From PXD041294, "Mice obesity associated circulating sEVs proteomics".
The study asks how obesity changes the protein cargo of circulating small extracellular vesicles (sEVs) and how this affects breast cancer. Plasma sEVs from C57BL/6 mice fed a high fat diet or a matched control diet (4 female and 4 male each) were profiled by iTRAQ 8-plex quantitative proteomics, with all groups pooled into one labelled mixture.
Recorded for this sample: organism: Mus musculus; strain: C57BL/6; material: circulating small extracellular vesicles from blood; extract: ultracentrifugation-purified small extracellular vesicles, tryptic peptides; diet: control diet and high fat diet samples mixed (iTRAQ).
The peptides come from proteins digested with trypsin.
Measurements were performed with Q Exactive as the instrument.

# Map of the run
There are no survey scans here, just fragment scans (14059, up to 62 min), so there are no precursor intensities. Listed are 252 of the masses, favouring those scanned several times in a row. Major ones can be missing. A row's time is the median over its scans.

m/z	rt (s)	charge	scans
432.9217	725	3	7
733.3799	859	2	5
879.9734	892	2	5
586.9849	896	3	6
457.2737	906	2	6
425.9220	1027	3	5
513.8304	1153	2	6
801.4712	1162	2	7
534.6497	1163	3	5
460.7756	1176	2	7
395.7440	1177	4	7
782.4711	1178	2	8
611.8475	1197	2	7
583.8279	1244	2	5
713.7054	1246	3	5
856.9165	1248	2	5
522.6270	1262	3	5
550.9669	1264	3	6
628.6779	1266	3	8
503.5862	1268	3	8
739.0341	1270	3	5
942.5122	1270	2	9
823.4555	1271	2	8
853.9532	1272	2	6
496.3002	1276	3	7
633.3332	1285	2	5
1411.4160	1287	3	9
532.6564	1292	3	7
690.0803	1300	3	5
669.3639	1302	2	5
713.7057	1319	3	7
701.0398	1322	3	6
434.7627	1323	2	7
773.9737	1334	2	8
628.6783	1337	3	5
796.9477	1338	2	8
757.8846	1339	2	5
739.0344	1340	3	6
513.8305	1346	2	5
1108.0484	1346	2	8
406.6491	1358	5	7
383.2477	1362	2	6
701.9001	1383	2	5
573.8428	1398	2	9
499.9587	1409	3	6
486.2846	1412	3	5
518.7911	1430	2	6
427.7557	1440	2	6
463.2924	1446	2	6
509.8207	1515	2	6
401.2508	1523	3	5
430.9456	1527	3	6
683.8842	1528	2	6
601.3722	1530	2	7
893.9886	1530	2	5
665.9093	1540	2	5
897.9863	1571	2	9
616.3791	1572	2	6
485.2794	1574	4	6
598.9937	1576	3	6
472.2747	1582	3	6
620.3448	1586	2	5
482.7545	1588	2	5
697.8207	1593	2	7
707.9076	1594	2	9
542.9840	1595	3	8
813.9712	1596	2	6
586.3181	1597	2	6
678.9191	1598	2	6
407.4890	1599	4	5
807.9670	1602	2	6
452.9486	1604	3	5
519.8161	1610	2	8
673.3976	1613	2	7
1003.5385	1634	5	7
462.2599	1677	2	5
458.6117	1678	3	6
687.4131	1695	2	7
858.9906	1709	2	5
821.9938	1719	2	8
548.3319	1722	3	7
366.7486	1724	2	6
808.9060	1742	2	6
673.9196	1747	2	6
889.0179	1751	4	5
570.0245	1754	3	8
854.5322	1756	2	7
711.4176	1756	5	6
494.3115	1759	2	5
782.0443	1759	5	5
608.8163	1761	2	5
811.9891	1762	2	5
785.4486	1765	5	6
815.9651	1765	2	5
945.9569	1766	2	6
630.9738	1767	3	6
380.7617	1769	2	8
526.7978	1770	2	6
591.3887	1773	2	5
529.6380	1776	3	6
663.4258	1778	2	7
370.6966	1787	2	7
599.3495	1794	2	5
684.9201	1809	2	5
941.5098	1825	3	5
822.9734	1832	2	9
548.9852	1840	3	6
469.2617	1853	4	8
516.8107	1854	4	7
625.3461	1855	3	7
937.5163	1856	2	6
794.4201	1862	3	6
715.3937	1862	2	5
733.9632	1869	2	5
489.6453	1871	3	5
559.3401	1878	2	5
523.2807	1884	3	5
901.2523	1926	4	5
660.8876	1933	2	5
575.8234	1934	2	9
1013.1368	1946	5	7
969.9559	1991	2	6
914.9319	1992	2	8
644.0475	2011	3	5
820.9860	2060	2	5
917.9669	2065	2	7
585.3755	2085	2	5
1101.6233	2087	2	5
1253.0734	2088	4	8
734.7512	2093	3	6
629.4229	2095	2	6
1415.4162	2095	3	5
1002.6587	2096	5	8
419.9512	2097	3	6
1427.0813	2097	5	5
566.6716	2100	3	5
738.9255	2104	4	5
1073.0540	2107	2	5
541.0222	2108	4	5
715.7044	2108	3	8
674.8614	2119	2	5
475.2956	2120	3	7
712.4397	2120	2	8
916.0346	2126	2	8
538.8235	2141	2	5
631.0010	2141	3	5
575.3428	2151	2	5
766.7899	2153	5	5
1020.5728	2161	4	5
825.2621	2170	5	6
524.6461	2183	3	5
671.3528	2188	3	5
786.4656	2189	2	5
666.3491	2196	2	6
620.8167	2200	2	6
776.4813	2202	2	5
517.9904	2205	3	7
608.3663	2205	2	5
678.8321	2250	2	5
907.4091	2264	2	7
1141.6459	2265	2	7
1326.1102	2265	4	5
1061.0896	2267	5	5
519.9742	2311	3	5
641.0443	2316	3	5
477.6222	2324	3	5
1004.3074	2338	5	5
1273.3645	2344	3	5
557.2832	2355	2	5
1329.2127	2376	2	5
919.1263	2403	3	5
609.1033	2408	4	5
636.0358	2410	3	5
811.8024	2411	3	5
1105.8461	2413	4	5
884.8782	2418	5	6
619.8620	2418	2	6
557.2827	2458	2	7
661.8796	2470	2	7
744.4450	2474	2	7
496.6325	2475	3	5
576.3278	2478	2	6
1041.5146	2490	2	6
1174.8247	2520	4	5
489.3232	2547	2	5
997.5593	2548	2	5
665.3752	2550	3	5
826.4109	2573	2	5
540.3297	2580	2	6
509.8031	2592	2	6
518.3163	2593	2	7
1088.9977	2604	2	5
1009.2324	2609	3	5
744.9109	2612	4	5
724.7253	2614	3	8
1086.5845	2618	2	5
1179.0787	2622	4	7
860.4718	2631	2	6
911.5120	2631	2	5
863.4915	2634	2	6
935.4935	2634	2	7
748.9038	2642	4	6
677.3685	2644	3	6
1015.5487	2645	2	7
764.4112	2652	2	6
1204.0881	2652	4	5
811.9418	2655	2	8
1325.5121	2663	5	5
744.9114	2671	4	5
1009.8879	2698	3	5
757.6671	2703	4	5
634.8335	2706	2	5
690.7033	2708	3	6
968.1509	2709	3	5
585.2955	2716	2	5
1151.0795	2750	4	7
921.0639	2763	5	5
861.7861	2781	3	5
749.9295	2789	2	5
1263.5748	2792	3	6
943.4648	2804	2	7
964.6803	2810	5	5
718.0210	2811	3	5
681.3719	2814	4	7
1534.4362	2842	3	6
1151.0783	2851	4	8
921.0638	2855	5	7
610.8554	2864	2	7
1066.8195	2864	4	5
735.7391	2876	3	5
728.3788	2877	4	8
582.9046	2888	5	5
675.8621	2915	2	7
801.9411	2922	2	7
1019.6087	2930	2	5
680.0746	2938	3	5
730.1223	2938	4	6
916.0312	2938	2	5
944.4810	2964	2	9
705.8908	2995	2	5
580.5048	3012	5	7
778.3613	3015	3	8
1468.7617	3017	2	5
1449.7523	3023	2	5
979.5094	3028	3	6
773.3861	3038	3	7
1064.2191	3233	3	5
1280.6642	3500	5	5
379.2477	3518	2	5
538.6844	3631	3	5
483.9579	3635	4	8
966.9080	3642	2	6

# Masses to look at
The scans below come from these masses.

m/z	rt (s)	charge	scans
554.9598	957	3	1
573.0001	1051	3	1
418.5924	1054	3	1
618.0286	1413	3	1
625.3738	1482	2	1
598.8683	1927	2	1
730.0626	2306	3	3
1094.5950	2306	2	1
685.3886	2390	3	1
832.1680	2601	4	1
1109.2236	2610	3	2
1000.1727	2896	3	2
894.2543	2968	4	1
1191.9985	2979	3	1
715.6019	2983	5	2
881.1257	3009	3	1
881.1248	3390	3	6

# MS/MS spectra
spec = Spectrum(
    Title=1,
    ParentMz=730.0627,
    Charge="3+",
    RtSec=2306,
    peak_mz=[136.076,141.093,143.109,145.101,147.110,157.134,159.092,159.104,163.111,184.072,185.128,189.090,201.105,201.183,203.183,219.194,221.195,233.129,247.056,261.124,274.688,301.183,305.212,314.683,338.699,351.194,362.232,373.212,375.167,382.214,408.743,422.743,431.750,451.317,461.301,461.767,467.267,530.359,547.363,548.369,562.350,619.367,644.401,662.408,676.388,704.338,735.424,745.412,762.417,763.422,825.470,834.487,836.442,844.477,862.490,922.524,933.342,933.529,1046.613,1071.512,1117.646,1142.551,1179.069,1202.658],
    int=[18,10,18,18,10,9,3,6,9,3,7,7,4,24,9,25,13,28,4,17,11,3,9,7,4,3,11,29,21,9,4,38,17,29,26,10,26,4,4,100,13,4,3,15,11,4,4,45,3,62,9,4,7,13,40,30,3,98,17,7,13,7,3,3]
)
Marked peaks:
136.076	immonium Y
157.134	int(AI-CO)
185.128	int(AI)
233.129	int(PY-CO)
247.056	int(C[+45.9877]P)
261.124	int(PY)
274.688	y2^2+
305.212	whole tag
362.232	b1
375.167	int(PYN)
451.317	y1
461.301	b2
461.767	y5^2+
530.359	y2-H2O
548.369	y2
562.350	b3
619.367	b4
644.401	y3-H2O
662.408	y3
676.388	b5
735.424	a6
745.412	b6-H2O
763.422	b6
825.470	y4
844.477	b7-H2O
862.490	b7
922.524	y5
933.529	b8
1046.613	b9
1071.512	y6
1117.646	b10
1142.551	y7
Proposed sequence: [+304.2054]-GVTGGSVAIAC[+45.9877]PYNPK[+304.2054]
Chance of being right: 90%
Not ruled out: none in contention

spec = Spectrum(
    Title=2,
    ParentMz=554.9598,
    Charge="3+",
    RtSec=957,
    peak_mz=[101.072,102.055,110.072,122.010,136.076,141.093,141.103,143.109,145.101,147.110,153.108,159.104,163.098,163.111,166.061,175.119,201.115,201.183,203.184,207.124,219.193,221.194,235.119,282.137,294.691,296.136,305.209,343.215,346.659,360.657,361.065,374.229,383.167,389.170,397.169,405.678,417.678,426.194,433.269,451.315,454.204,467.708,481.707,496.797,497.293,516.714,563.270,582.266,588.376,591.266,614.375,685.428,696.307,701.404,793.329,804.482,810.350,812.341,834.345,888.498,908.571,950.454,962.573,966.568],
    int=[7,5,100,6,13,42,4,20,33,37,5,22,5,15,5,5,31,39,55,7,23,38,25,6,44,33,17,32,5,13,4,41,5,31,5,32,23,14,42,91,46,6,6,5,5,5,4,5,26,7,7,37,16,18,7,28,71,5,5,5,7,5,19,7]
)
Marked peaks:
101.072	immonium Q
110.072	immonium H
294.691	y2^2+
305.209	whole tag
343.215	y3^2+
433.269	b1
451.315	y1
582.266	b2
588.376	y2
685.428	y3
696.307	b3
793.329	b4-NH3
810.350	b4
Proposed sequence: [+304.2054]-QC[+45.9877]NNPAPHK[+304.2054]
Chance of being right: 90%
Not ruled out: none in contention

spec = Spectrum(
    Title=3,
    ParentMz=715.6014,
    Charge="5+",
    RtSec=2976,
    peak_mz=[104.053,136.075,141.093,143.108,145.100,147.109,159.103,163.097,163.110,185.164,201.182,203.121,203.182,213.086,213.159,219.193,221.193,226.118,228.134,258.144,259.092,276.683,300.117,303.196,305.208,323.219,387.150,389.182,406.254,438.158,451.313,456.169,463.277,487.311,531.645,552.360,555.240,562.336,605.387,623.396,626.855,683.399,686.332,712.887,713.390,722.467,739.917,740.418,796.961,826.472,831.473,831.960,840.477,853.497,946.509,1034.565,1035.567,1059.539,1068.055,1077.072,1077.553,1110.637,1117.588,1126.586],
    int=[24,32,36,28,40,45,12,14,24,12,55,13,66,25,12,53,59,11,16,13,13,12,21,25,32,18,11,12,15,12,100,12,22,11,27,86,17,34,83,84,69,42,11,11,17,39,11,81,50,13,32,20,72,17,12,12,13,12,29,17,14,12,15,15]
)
Marked peaks:
104.053	immonium M
185.164	int(VI-CO)
213.086	int(PD)
213.159	int(VI)
228.134	int(IN)
258.144	int(SGL)
276.683	y2^2+
300.117	int(SPD)
303.196	y3-H2O^2+
305.208	whole tag
387.150	int(SPDS)
389.182	int(SGLM)
406.254	b1
451.313	y1
463.277	b2
552.360	y2
562.336	b5^2+
605.387	y3-H2O
623.396	y3
626.855	b6^2+
683.399	b7^2+
722.467	y4
740.418	b8^2+
796.961	b9^2+
831.473	b10-H2O^2+
831.960	b10-NH3^2+
840.477	b10^2+
853.497	y5
946.509	b12^2+
1068.055	b15-H2O^2+
1077.072	b15^2+
1110.637	y8
1117.588	b16-H2O^2+
1126.586	b16^2+
Proposed sequence: (+304.21)-TGPMK(+304.21)EINLSPDSSSVIVSGLMVATK(+304.21)
Chance of being right: 99%
Not ruled out: none in contention

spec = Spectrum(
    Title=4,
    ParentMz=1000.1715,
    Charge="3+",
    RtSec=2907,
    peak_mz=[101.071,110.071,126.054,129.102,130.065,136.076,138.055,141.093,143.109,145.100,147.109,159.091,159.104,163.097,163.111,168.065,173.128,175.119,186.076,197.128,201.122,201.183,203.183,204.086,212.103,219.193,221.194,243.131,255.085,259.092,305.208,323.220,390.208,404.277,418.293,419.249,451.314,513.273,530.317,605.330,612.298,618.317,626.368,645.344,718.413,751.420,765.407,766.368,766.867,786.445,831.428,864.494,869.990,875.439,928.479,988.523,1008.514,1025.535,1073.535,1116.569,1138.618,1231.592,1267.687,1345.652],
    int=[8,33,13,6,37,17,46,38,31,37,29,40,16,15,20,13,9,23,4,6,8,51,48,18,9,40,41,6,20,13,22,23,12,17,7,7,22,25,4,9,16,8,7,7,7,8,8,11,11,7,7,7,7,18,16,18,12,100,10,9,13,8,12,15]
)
Marked peaks:
101.071	immonium Q
159.091	immonium W
175.119	y1
390.208	y4
513.273	y10^2+
530.317	b2
618.317	y6
645.344	b3
831.428	y8
875.439	b5
928.479	y9
988.523	b6
1008.514	y10-NH3
1025.535	y10
1116.569	b7
1138.618	y11
1231.592	b8
1345.652	b9
Proposed sequence: (+304.21)-PQDTELQDNWSLELPPNVVEGSAR
Chance of being right: 99%
Not ruled out: none in contention

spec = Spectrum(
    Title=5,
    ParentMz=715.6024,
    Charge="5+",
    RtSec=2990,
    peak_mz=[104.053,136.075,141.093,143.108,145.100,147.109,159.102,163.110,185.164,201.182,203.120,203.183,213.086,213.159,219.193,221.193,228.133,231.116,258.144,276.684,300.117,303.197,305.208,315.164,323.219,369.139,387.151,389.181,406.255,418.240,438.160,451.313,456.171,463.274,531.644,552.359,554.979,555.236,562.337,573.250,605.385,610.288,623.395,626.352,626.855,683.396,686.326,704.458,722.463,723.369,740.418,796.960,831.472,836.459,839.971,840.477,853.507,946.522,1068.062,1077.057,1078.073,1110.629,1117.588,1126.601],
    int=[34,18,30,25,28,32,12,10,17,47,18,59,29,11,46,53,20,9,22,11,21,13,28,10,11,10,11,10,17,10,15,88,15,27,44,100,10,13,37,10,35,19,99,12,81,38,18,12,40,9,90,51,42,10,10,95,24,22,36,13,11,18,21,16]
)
Same precursor as scan 3 and at about the same time. The peaks in common include that scan's b16^2+, y1, y2, y2^2+, y3, y4, y5 and y8.
Marked peaks:
104.053	immonium M
185.164	int(VI-CO)
213.086	int(PD)
213.159	int(VI)
228.133	int(IN)
258.144	int(SGL)
276.684	y2^2+
300.117	int(SPD)
303.197	y3-H2O^2+
305.208	whole tag
315.164	int(NLS)
389.181	int(SGLM)
406.255	b1
451.313	y1
463.274	b2
552.359	y2
562.337	b5^2+
605.385	y3-H2O
623.395	y3
626.855	b6^2+
683.396	b7^2+
704.458	y4-H2O
722.463	y4
740.418	b8^2+
796.960	b9^2+
831.472	b10-H2O^2+
840.477	b10^2+
853.507	y5
946.522	b12^2+
1068.062	b15-H2O^2+
1077.057	b15^2+
1110.629	y8
1117.588	b16-H2O^2+
1126.601	b16^2+
Proposed sequence: (+304.21)-TGPMK(+304.21)EINLSPDSSSVIVSGLMVATK(+304.21)
Chance of being right: 99%
Not ruled out: none in contention

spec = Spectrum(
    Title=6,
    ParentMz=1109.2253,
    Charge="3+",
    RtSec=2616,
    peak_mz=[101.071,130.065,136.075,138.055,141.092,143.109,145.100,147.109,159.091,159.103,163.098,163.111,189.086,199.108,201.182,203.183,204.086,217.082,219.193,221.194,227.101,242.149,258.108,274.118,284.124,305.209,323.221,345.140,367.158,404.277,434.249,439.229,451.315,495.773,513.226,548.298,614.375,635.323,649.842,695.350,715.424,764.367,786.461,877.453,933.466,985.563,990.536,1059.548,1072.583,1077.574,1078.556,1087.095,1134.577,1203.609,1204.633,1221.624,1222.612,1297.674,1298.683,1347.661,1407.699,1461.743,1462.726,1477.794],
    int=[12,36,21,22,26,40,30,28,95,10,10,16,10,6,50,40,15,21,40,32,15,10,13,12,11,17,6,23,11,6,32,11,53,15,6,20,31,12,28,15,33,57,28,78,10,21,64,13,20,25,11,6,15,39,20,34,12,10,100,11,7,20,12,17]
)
Marked peaks:
101.071	immonium Q
136.075	immonium Y
159.091	immonium W
189.086	int(SE-CO)
199.108	int(PE-CO)
217.082	int(SE)
227.101	int(PE)
242.149	int(QL)
258.108	int(EQ)
274.118	int(SW)
284.124	int(PEG)
305.209	whole tag
345.140	int(SEQ)
434.249	b1
451.315	y1
513.226	int(PEGTQ)
548.298	b2
614.375	y2
635.323	b3
649.842	y9^2+
715.424	y3
764.367	b4
786.461	y4
877.453	b5
990.536	b6
1059.548	b7-H2O
1072.583	y7
1077.574	b7
1134.577	b8
1203.609	b9-H2O
1221.624	b9
1298.683	y9
1407.699	b10
1461.743	y10
Proposed sequence: (+304.21)-ENSEILSGSWSEQLYPEGTQATYK(+304.21)
Chance of being right: 99%
Not ruled out: none in contention

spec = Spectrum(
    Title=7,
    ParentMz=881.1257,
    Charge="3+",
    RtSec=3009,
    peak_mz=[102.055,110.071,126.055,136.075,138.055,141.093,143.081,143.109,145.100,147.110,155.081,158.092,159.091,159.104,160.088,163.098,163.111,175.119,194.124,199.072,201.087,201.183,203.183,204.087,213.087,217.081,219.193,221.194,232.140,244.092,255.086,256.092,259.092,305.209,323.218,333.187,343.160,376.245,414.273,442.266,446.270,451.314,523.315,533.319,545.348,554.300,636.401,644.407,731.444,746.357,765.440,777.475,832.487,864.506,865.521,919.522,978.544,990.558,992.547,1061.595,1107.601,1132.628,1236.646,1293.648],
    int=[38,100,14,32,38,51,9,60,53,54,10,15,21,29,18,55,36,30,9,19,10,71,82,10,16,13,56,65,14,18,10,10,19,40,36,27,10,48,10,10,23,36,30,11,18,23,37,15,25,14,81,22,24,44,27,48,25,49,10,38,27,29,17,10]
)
Marked peaks:
102.055	immonium E
158.092	y1-NH3
175.119	y1
232.140	y2
305.209	whole tag
333.187	y3
343.160	int(EVN)
376.245	b1
446.270	y4
523.315	b2
545.348	y5
636.401	b3
644.407	y6
731.444	y7
765.440	b4
832.487	y8
864.506	b5
919.522	y9
978.544	b6
990.558	y10
1061.595	y11
1107.601	b7
1132.628	y12
1236.646	b8
1293.648	b9
Proposed sequence: (+304.21)-AFLEVNEEGSEAAASTSVVITGR
Chance of being right: 99%
Not ruled out: none in contention

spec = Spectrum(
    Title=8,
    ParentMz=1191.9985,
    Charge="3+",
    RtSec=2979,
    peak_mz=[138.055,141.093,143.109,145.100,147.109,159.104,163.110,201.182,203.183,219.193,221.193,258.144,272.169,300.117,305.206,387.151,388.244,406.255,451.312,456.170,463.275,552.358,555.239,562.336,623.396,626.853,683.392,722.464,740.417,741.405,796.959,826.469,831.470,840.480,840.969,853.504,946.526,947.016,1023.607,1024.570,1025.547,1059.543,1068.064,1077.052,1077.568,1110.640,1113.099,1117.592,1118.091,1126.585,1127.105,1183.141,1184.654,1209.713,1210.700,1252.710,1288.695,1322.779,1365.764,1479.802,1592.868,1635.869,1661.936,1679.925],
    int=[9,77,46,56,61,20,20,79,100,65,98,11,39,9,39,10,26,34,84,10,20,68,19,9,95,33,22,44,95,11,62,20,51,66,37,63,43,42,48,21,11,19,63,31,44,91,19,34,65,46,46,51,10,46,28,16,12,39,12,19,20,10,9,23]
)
Same neutral mass as scan 5, in a different charge state and at about the same time. The peaks in common include that scan's b15^2+, b16^2+, y1, y2, y3, y4, y5 and y8.
Marked peaks:
258.144	int(SGL)
300.117	int(SPD)
406.255	b1
451.312	y1
463.275	b2
552.358	y2
562.336	b5^2+
623.396	y3
626.853	b6^2+
683.392	b7^2+
722.464	y4
740.417	b8^2+
796.959	b9^2+
831.470	b10-H2O^2+
840.480	b10^2+
853.504	y5
946.526	b12^2+
1023.607	y7
1068.064	b15-H2O^2+
1077.052	b15^2+
1110.640	y8
1117.592	b16-H2O^2+
1118.091	b16-NH3^2+
1126.585	b16^2+
1183.141	b17^2+
1209.713	y9
1252.710	b6
1322.779	y10
1365.764	b7
1479.802	b8
1661.936	b10-H2O
1679.925	b10
Proposed sequence: (+304.21)-TGPMK(+304.21)EINLSPDSSSVIVSGLMVATK(+304.21)
Chance of being right: 99%
Not ruled out: none in contention

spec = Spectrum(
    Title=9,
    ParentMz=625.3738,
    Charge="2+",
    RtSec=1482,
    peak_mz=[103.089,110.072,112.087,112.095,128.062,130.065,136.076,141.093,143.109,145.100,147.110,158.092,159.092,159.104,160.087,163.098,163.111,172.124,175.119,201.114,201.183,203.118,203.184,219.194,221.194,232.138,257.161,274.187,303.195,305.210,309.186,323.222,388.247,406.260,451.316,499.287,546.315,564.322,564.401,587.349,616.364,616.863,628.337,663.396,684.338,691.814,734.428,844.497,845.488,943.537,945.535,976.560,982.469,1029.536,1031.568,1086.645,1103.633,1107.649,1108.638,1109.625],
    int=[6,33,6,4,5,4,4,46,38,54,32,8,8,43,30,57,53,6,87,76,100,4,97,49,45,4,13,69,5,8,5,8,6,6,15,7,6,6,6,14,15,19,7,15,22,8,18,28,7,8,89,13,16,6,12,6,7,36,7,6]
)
Marked peaks:
112.087	immonium R-NH3
158.092	y1-NH3
175.119	y1
257.161	y2-NH3
274.187	y2
305.210	whole tag
406.260	b1
499.287	y4-NH3
546.315	b3-H2O
564.322	b3
587.349	y5
616.364	precursor-H2O^2+
616.863	precursor-NH3^2+
663.396	b4
734.428	b5
844.497	y8
976.560	b7
Proposed sequence: (+304.21)-TGTVALEVR
Chance of being right: 99%
Not ruled out: none in contention

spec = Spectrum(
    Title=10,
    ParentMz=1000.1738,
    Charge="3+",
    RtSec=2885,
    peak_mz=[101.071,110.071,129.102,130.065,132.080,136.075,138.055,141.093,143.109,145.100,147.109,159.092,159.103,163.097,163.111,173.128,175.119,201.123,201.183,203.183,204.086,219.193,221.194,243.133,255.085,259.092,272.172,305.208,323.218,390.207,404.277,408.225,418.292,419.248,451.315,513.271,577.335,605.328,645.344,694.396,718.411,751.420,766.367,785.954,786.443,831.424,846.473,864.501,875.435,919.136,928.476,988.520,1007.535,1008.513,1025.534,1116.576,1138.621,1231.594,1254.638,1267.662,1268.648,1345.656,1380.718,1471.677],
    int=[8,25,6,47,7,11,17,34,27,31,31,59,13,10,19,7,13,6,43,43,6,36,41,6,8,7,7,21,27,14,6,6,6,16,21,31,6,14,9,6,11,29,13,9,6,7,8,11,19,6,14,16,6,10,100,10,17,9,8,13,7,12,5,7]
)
Same precursor as scan 4 and at about the same time. Shared peaks include that scan's b9, y1, y4, y8, y9, y10, y10^2+ and y11.
Marked peaks:
101.071	immonium Q
159.092	immonium W
175.119	y1
305.208	whole tag
390.207	y4
408.225	int(PPNV)
513.271	y10^2+
645.344	b3
831.424	y8
875.435	b5
928.476	y9
988.520	b6
1007.535	y10-H2O
1008.513	y10-NH3
1025.534	y10
1116.576	b7
1138.621	y11
1231.594	b8
1267.662	y12
1345.656	b9
1380.718	y13
Proposed sequence: (+304.21)-PQDTELQDNWSLELPPNVVEGSAR
Chance of being right: 99%
Not ruled out: none in contention

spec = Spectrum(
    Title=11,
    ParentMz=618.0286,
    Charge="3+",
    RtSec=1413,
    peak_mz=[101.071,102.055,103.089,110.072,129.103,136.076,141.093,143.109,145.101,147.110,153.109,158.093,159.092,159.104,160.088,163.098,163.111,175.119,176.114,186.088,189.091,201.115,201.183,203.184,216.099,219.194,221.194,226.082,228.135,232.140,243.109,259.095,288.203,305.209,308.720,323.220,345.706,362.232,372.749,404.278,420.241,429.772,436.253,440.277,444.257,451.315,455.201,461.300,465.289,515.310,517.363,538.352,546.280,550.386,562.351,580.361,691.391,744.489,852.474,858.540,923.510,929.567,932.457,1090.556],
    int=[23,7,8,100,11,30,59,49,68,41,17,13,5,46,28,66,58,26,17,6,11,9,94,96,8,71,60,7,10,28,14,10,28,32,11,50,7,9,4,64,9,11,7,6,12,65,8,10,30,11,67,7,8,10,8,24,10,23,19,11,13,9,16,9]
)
Marked peaks:
101.071	immonium Q
102.055	immonium E
305.209	whole tag
345.706	y3-H2O^2+
404.278	b1
451.315	y1
517.363	b2
546.280	y8-NH3^2+
562.351	y2-H2O
580.361	y2
691.391	y3-NH3
744.489	b4
852.474	y5
858.540	b5
923.510	y6
929.567	b6
Proposed sequence: (+304.21)-VLVQNAAGSQEK(+304.21)
Chance of being right: 99%
Not ruled out: none in contention

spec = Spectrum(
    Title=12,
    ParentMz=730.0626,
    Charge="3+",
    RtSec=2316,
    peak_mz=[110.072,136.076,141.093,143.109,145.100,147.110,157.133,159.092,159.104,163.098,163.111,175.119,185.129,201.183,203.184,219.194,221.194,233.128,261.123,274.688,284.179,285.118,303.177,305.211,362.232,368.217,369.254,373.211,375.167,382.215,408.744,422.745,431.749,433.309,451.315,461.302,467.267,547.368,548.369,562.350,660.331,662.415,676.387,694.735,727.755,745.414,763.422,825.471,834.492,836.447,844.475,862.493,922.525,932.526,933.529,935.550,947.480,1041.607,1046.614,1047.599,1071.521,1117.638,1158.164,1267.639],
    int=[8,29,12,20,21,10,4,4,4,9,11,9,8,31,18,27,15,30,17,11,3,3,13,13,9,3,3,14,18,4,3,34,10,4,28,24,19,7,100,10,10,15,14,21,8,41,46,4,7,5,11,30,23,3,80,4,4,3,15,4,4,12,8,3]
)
The same precursor as scan 1 and at about the same time. Recurring here: that scan's b10, y1, y2, y2^2+, y3, y4, y5 and y6.
Marked peaks:
136.076	immonium Y
157.133	int(AI-CO)
185.129	int(AI)
233.128	int(PY-CO)
261.123	int(PY)
274.688	y2^2+
305.211	whole tag
362.232	b1
375.167	int(PYN)
433.309	a2
451.315	y1
461.302	b2
548.369	y2
562.350	b3
662.415	y3
676.387	b5
745.414	b6-H2O
763.422	b6
825.471	y4
834.492	a7
844.475	b7-H2O
862.493	b7
922.525	y5
933.529	b8
1046.614	b9
1071.521	y6
1117.638	b10
Proposed sequence: [+304.2054]-GVTGGSVAIAC[+45.9877]PYNPK[+304.2054]
Chance of being right: 90%
Not ruled out: none in contention

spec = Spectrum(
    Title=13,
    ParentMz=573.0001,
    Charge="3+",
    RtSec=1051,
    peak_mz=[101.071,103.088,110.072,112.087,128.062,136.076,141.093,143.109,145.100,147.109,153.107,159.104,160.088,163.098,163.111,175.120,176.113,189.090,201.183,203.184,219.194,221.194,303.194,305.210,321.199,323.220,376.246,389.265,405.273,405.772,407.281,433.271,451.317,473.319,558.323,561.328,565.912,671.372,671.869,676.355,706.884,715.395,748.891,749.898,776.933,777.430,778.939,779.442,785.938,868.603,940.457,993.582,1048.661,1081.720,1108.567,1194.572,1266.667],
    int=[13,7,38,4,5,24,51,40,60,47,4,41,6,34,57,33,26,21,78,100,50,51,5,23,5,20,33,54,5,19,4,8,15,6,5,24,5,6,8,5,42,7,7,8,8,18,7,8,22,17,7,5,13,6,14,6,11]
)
Marked peaks:
101.071	immonium Q
112.087	immonium R-NH3
136.076	immonium Y
175.120	y1
305.210	whole tag
376.246	b1
389.265	y4^2+
405.273	a2
433.271	b2
561.328	b3
671.372	y9^2+
671.869	y9^2+ M+1
706.884	b8-NH3^2+
715.395	b8^2+
940.457	b6
993.582	y6
Proposed sequence: (+304.21)-AGQYTDK(+304.21)GLR
Chance of being right: 75%
Not ruled out: none in contention

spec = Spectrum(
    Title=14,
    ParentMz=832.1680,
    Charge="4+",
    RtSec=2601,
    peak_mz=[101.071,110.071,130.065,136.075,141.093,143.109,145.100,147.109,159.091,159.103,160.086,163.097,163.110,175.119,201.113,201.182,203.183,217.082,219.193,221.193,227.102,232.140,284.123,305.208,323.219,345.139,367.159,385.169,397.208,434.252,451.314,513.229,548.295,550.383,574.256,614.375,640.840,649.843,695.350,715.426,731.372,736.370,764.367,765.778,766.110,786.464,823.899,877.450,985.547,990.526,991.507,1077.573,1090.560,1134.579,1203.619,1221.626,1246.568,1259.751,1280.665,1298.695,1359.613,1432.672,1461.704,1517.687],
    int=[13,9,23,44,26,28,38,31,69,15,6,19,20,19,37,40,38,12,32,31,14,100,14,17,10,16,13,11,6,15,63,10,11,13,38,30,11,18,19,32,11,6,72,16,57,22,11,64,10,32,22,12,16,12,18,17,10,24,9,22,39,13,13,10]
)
Same neutral mass as scan 6, at another charge and at about the same time. Recurring here: scan 6's b8, b9, y1, y2, y3, y4, y9 and y9^2+.
Marked peaks:
101.071	immonium Q
136.075	immonium Y
159.091	immonium W
284.123	int(PEG)
305.208	whole tag
345.139	int(SEQ)
385.169	int(PEGT)
434.252	b1
451.314	y1
513.229	int(PEGTQ)
548.295	b2
614.375	y2
640.840	y9-H2O^2+
649.843	y9^2+
715.426	y3
731.372	y10^2+
736.370	a4
764.367	b4
786.464	y4
877.450	b5
990.526	b6
1077.573	b7
1134.579	b8
1203.619	b9-H2O
1221.626	b9
1280.665	y9-H2O
1298.695	y9
Proposed sequence: (+304.21)-ENSEILSGSWSEQLYPEGTQATYK(+304.21)
Chance of being right: 99%
Not ruled out: none in contention

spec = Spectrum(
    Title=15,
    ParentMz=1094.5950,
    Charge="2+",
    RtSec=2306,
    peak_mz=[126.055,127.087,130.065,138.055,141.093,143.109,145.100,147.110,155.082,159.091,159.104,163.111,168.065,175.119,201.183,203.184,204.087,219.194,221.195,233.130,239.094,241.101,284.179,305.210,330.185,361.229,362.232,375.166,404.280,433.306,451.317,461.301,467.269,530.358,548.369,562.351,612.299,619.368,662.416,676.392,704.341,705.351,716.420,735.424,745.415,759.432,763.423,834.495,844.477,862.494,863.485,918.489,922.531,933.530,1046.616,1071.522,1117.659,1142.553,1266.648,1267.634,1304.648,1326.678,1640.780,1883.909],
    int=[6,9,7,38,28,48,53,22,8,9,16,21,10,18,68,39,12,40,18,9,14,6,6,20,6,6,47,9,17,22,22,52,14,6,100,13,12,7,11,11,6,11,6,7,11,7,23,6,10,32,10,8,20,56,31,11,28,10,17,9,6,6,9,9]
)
Same neutral mass as scan 1, at another charge and at about the same time. Recurring here: scan 1's b9, b10, y1, y2, y3, y5, y6 and y7.
Marked peaks:
305.210	whole tag
362.232	b1
375.166	int(PYN)
433.306	a2
451.317	y1
461.301	b2
530.358	y2-H2O
548.369	y2
562.351	b3
619.368	b4
662.416	y3
676.392	b5
735.424	a6
745.415	b6-H2O
763.423	b6
834.495	a7
844.477	b7-H2O
862.494	b7
922.531	y5
933.530	b8
1046.616	b9
1071.522	y6
1117.659	b10
1142.553	y7
1266.648	b11
1326.678	y9
1640.780	b14
Proposed sequence: [+304.2054]-GVTGGSVAIAC[+45.9877]PYNPK[+304.2054]
Chance of being right: 90%
Not ruled out: none in contention

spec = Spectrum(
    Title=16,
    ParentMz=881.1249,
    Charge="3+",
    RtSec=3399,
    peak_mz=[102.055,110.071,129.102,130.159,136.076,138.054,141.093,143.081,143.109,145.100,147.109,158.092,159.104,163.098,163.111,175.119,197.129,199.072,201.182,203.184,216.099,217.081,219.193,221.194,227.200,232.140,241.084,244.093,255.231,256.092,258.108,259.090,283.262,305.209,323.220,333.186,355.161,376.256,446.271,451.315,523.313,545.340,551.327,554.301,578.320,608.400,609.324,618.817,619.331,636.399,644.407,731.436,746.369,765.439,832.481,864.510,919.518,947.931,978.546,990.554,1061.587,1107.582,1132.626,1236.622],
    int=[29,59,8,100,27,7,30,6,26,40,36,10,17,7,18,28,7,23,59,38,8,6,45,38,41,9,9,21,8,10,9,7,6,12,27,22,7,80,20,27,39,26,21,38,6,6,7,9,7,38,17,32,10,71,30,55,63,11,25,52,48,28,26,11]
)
The same precursor as scan 7, but 6 min later. Recurring here: scan 7's y5, y6, y7, y8, y9, y10, y11 and y12.
Marked peaks:
102.055	immonium E
143.081	int(AA)
158.092	y1-NH3
175.119	y1
199.072	int(SE-H2O)
216.099	int(NE-CO)
217.081	int(SE)
232.140	y2
244.093	int(NE)
259.090	int(EE)
305.209	whole tag
333.186	y3
446.271	y4
523.313	b2
545.340	y5
608.400	a3
636.399	b3
644.407	y6
731.436	y7
765.439	b4
832.481	y8
864.510	b5
919.518	y9
978.546	b6
990.554	y10
1061.587	y11
1107.582	b7
1132.626	y12
1236.622	b8
Proposed sequence: (+304.21)-AFLEVNEEGSEAAASTSVVITGR
Chance of being right: 99%
Not ruled out: none in contention

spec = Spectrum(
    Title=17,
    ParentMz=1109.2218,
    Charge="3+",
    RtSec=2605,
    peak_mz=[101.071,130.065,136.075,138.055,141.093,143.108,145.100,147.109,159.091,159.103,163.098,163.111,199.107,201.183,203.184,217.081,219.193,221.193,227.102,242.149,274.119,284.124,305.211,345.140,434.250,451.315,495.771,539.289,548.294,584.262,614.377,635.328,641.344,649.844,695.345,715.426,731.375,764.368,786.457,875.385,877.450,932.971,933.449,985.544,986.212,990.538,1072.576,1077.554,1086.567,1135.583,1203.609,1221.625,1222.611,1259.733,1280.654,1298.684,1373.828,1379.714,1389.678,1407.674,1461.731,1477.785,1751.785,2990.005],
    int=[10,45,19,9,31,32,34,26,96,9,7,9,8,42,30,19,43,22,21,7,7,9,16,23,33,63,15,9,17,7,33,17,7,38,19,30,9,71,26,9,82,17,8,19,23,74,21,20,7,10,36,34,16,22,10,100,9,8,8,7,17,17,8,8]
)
Same neutral mass as scan 14, in a different charge state and at about the same time. Recurring here: scan 14's b9, y1, y2, y3, y4, y9, y9^2+ and y10^2+.
Marked peaks:
101.071	immonium Q
136.075	immonium Y
159.091	immonium W
199.107	int(PE-CO)
217.081	int(SE)
227.102	int(PE)
242.149	int(QL)
284.124	int(PEG)
305.211	whole tag
345.140	int(SEQ)
434.250	b1
451.315	y1
548.294	b2
584.262	int(PEGTQA)
614.377	y2
635.328	b3
649.844	y9^2+
715.426	y3
731.375	y10^2+
764.368	b4
786.457	y4
877.450	b5
990.538	b6
1072.576	y7
1077.554	b7
1203.609	b9-H2O
1221.625	b9
1280.654	y9-H2O
1298.684	y9
1389.678	y22^2+
1407.674	b10
1461.731	y10
Proposed sequence: (+304.21)-ENSEILSGSWSEQLYPEGTQATYK(+304.21)
Chance of being right: 99%
Not ruled out: none in contention

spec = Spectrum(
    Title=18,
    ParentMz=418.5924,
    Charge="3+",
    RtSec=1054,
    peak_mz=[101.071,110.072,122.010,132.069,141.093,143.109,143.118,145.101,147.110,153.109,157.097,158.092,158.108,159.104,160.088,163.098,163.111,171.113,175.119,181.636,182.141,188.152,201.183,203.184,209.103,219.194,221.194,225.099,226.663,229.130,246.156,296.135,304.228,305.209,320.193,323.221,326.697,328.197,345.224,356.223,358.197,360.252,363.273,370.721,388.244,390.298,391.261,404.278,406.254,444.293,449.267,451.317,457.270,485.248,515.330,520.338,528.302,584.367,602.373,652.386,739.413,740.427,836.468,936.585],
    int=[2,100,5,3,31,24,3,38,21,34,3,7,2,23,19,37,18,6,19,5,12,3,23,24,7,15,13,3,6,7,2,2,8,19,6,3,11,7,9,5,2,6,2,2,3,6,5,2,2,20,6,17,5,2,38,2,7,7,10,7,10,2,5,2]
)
Marked peaks:
110.072	immonium H
158.092	y1-NH3
175.119	y1
229.130	y2-NH3
246.156	y2
296.135	int(SHA)
326.697	y6^2+
328.197	y3-NH3
345.224	y3
390.298	a1
444.293	y4
515.330	y5
584.367	b3-H2O
602.373	b3
652.386	y6
739.413	y7
836.468	y8
Proposed sequence: (+304.21)-IPSHAVVAR
Chance of being right: 99%
Not ruled out: none in contention

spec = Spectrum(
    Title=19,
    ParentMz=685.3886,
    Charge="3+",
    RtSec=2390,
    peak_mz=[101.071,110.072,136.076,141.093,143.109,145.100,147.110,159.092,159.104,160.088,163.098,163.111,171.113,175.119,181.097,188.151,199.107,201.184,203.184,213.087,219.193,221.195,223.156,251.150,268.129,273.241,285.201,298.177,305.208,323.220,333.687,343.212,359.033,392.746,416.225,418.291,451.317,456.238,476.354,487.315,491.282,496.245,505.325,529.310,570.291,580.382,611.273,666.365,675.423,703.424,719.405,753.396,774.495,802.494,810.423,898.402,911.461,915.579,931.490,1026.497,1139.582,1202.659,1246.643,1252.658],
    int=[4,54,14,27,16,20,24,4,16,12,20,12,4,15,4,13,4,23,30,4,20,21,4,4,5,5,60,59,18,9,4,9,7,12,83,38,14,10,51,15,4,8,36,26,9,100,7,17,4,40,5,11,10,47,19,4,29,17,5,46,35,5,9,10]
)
Marked peaks:
110.072	immonium H
160.088	y3^2+
171.113	int(PT-CO)
175.119	y1
181.097	int(PT-H2O)
199.107	int(PT)
223.156	int(HL-CO)
251.150	int(HL)
298.177	int(PTV)
333.687	y6^2+
416.225	y4
418.291	b1
456.238	y9^2+
487.315	b2-H2O
505.325	b2
529.310	y5
570.291	y11^2+
666.365	y6
703.424	b4
753.396	y7
774.495	a5
802.494	b5
810.423	y8
911.461	y9
915.579	b6
1026.497	y10
1139.582	y11
1252.658	y12
Proposed sequence: (+304.21)-LSPTVILDTGSHLPSGR
Chance of being right: 99%
Not ruled out: none in contention

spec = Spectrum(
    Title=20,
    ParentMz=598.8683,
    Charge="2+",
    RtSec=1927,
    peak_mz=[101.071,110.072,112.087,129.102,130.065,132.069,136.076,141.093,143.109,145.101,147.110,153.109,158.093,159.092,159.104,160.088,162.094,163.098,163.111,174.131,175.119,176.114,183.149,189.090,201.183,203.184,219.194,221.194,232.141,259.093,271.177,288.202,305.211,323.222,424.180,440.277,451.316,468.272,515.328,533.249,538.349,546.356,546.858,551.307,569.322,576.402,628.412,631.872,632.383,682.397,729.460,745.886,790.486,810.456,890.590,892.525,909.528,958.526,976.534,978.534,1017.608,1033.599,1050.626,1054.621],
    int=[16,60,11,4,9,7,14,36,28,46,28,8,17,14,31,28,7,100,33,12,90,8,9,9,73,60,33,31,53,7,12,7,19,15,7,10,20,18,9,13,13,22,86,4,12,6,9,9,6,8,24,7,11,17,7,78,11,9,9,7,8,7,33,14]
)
Marked peaks:
101.071	immonium Q
112.087	immonium R-NH3
136.076	immonium Y
158.093	y1-NH3
175.119	y1
271.177	y2-NH3
288.202	y2
305.211	whole tag
440.277	a1
468.272	b1
515.328	y4
551.307	b2-H2O
569.322	b2
628.412	y5
682.397	b3
729.460	y6
810.456	b4
909.528	b5
Proposed sequence: (+304.21)-YTIQVLR
Chance of being right: 99%
Not ruled out: none in contention

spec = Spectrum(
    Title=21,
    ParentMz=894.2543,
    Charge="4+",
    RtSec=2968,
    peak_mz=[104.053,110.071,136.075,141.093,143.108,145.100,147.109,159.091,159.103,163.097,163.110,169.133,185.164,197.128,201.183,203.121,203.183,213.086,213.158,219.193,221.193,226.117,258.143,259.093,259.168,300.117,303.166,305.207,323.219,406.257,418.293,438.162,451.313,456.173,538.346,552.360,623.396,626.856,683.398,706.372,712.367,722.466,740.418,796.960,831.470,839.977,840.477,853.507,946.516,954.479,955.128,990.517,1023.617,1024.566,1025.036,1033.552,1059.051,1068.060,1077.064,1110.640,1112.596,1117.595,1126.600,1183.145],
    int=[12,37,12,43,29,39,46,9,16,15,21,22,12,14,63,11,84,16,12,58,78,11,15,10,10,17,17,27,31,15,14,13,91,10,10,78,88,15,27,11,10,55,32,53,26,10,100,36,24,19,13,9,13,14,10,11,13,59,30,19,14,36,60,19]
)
The same neutral mass as scan 5, at another charge and at about the same time. Recurring here: scan 5's b15^2+, b16^2+, y1, y2, y3, y4, y5 and y8.
Marked peaks:
104.053	immonium M
185.164	int(VI-CO)
213.086	int(PD)
213.158	int(VI)
258.143	int(SGL)
300.117	int(SPD)
406.257	b1
451.313	y1
552.360	y2
623.396	y3
626.856	b6^2+
683.398	b7^2+
722.466	y4
740.418	b8^2+
796.960	b9^2+
831.470	b10-H2O^2+
840.477	b10^2+
853.507	y5
946.516	b12^2+
1023.617	y7
1025.036	b14-NH3^2+
1033.552	b14^2+
1068.060	b15-H2O^2+
1077.064	b15^2+
1110.640	y8
1117.595	b16-H2O^2+
1126.600	b16^2+
1183.145	b17^2+
Proposed sequence: (+304.21)-TGPMK(+304.21)EINLSPDSSSVIVSGLMVATK(+304.21)
Chance of being right: 99%
Not ruled out: none in contention

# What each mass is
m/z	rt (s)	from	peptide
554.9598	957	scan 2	[+304.2054]-QC[+45.9877]NNPAPHK[+304.2054]
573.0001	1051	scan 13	(+304.21)-AGQYTDK(+304.21)GLR (uncertain)
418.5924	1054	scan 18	(+304.21)-IPSHAVVAR
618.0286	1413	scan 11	(+304.21)-VLVQNAAGSQEK(+304.21)
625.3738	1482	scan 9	(+304.21)-TGTVALEVR
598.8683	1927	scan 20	(+304.21)-YTIQVLR
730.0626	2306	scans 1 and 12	[+304.2054]-GVTGGSVAIAC[+45.9877]PYNPK[+304.2054]
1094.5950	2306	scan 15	[+304.2054]-GVTGGSVAIAC[+45.9877]PYNPK[+304.2054]
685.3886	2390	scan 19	(+304.21)-LSPTVILDTGSHLPSGR
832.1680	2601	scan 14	(+304.21)-ENSEILSGSWSEQLYPEGTQATYK(+304.21)
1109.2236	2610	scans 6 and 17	(+304.21)-ENSEILSGSWSEQLYPEGTQATYK(+304.21)
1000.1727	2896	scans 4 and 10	(+304.21)-PQDTELQDNWSLELPPNVVEGSAR
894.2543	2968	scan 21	(+304.21)-TGPMK(+304.21)EINLSPDSSSVIVSGLMVATK(+304.21)
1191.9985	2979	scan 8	(+304.21)-TGPMK(+304.21)EINLSPDSSSVIVSGLMVATK(+304.21)
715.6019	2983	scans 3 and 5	(+304.21)-TGPMK(+304.21)EINLSPDSSSVIVSGLMVATK(+304.21)
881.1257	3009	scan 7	(+304.21)-AFLEVNEEGSEAAASTSVVITGR
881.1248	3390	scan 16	(+304.21)-AFLEVNEEGSEAAASTSVVITGR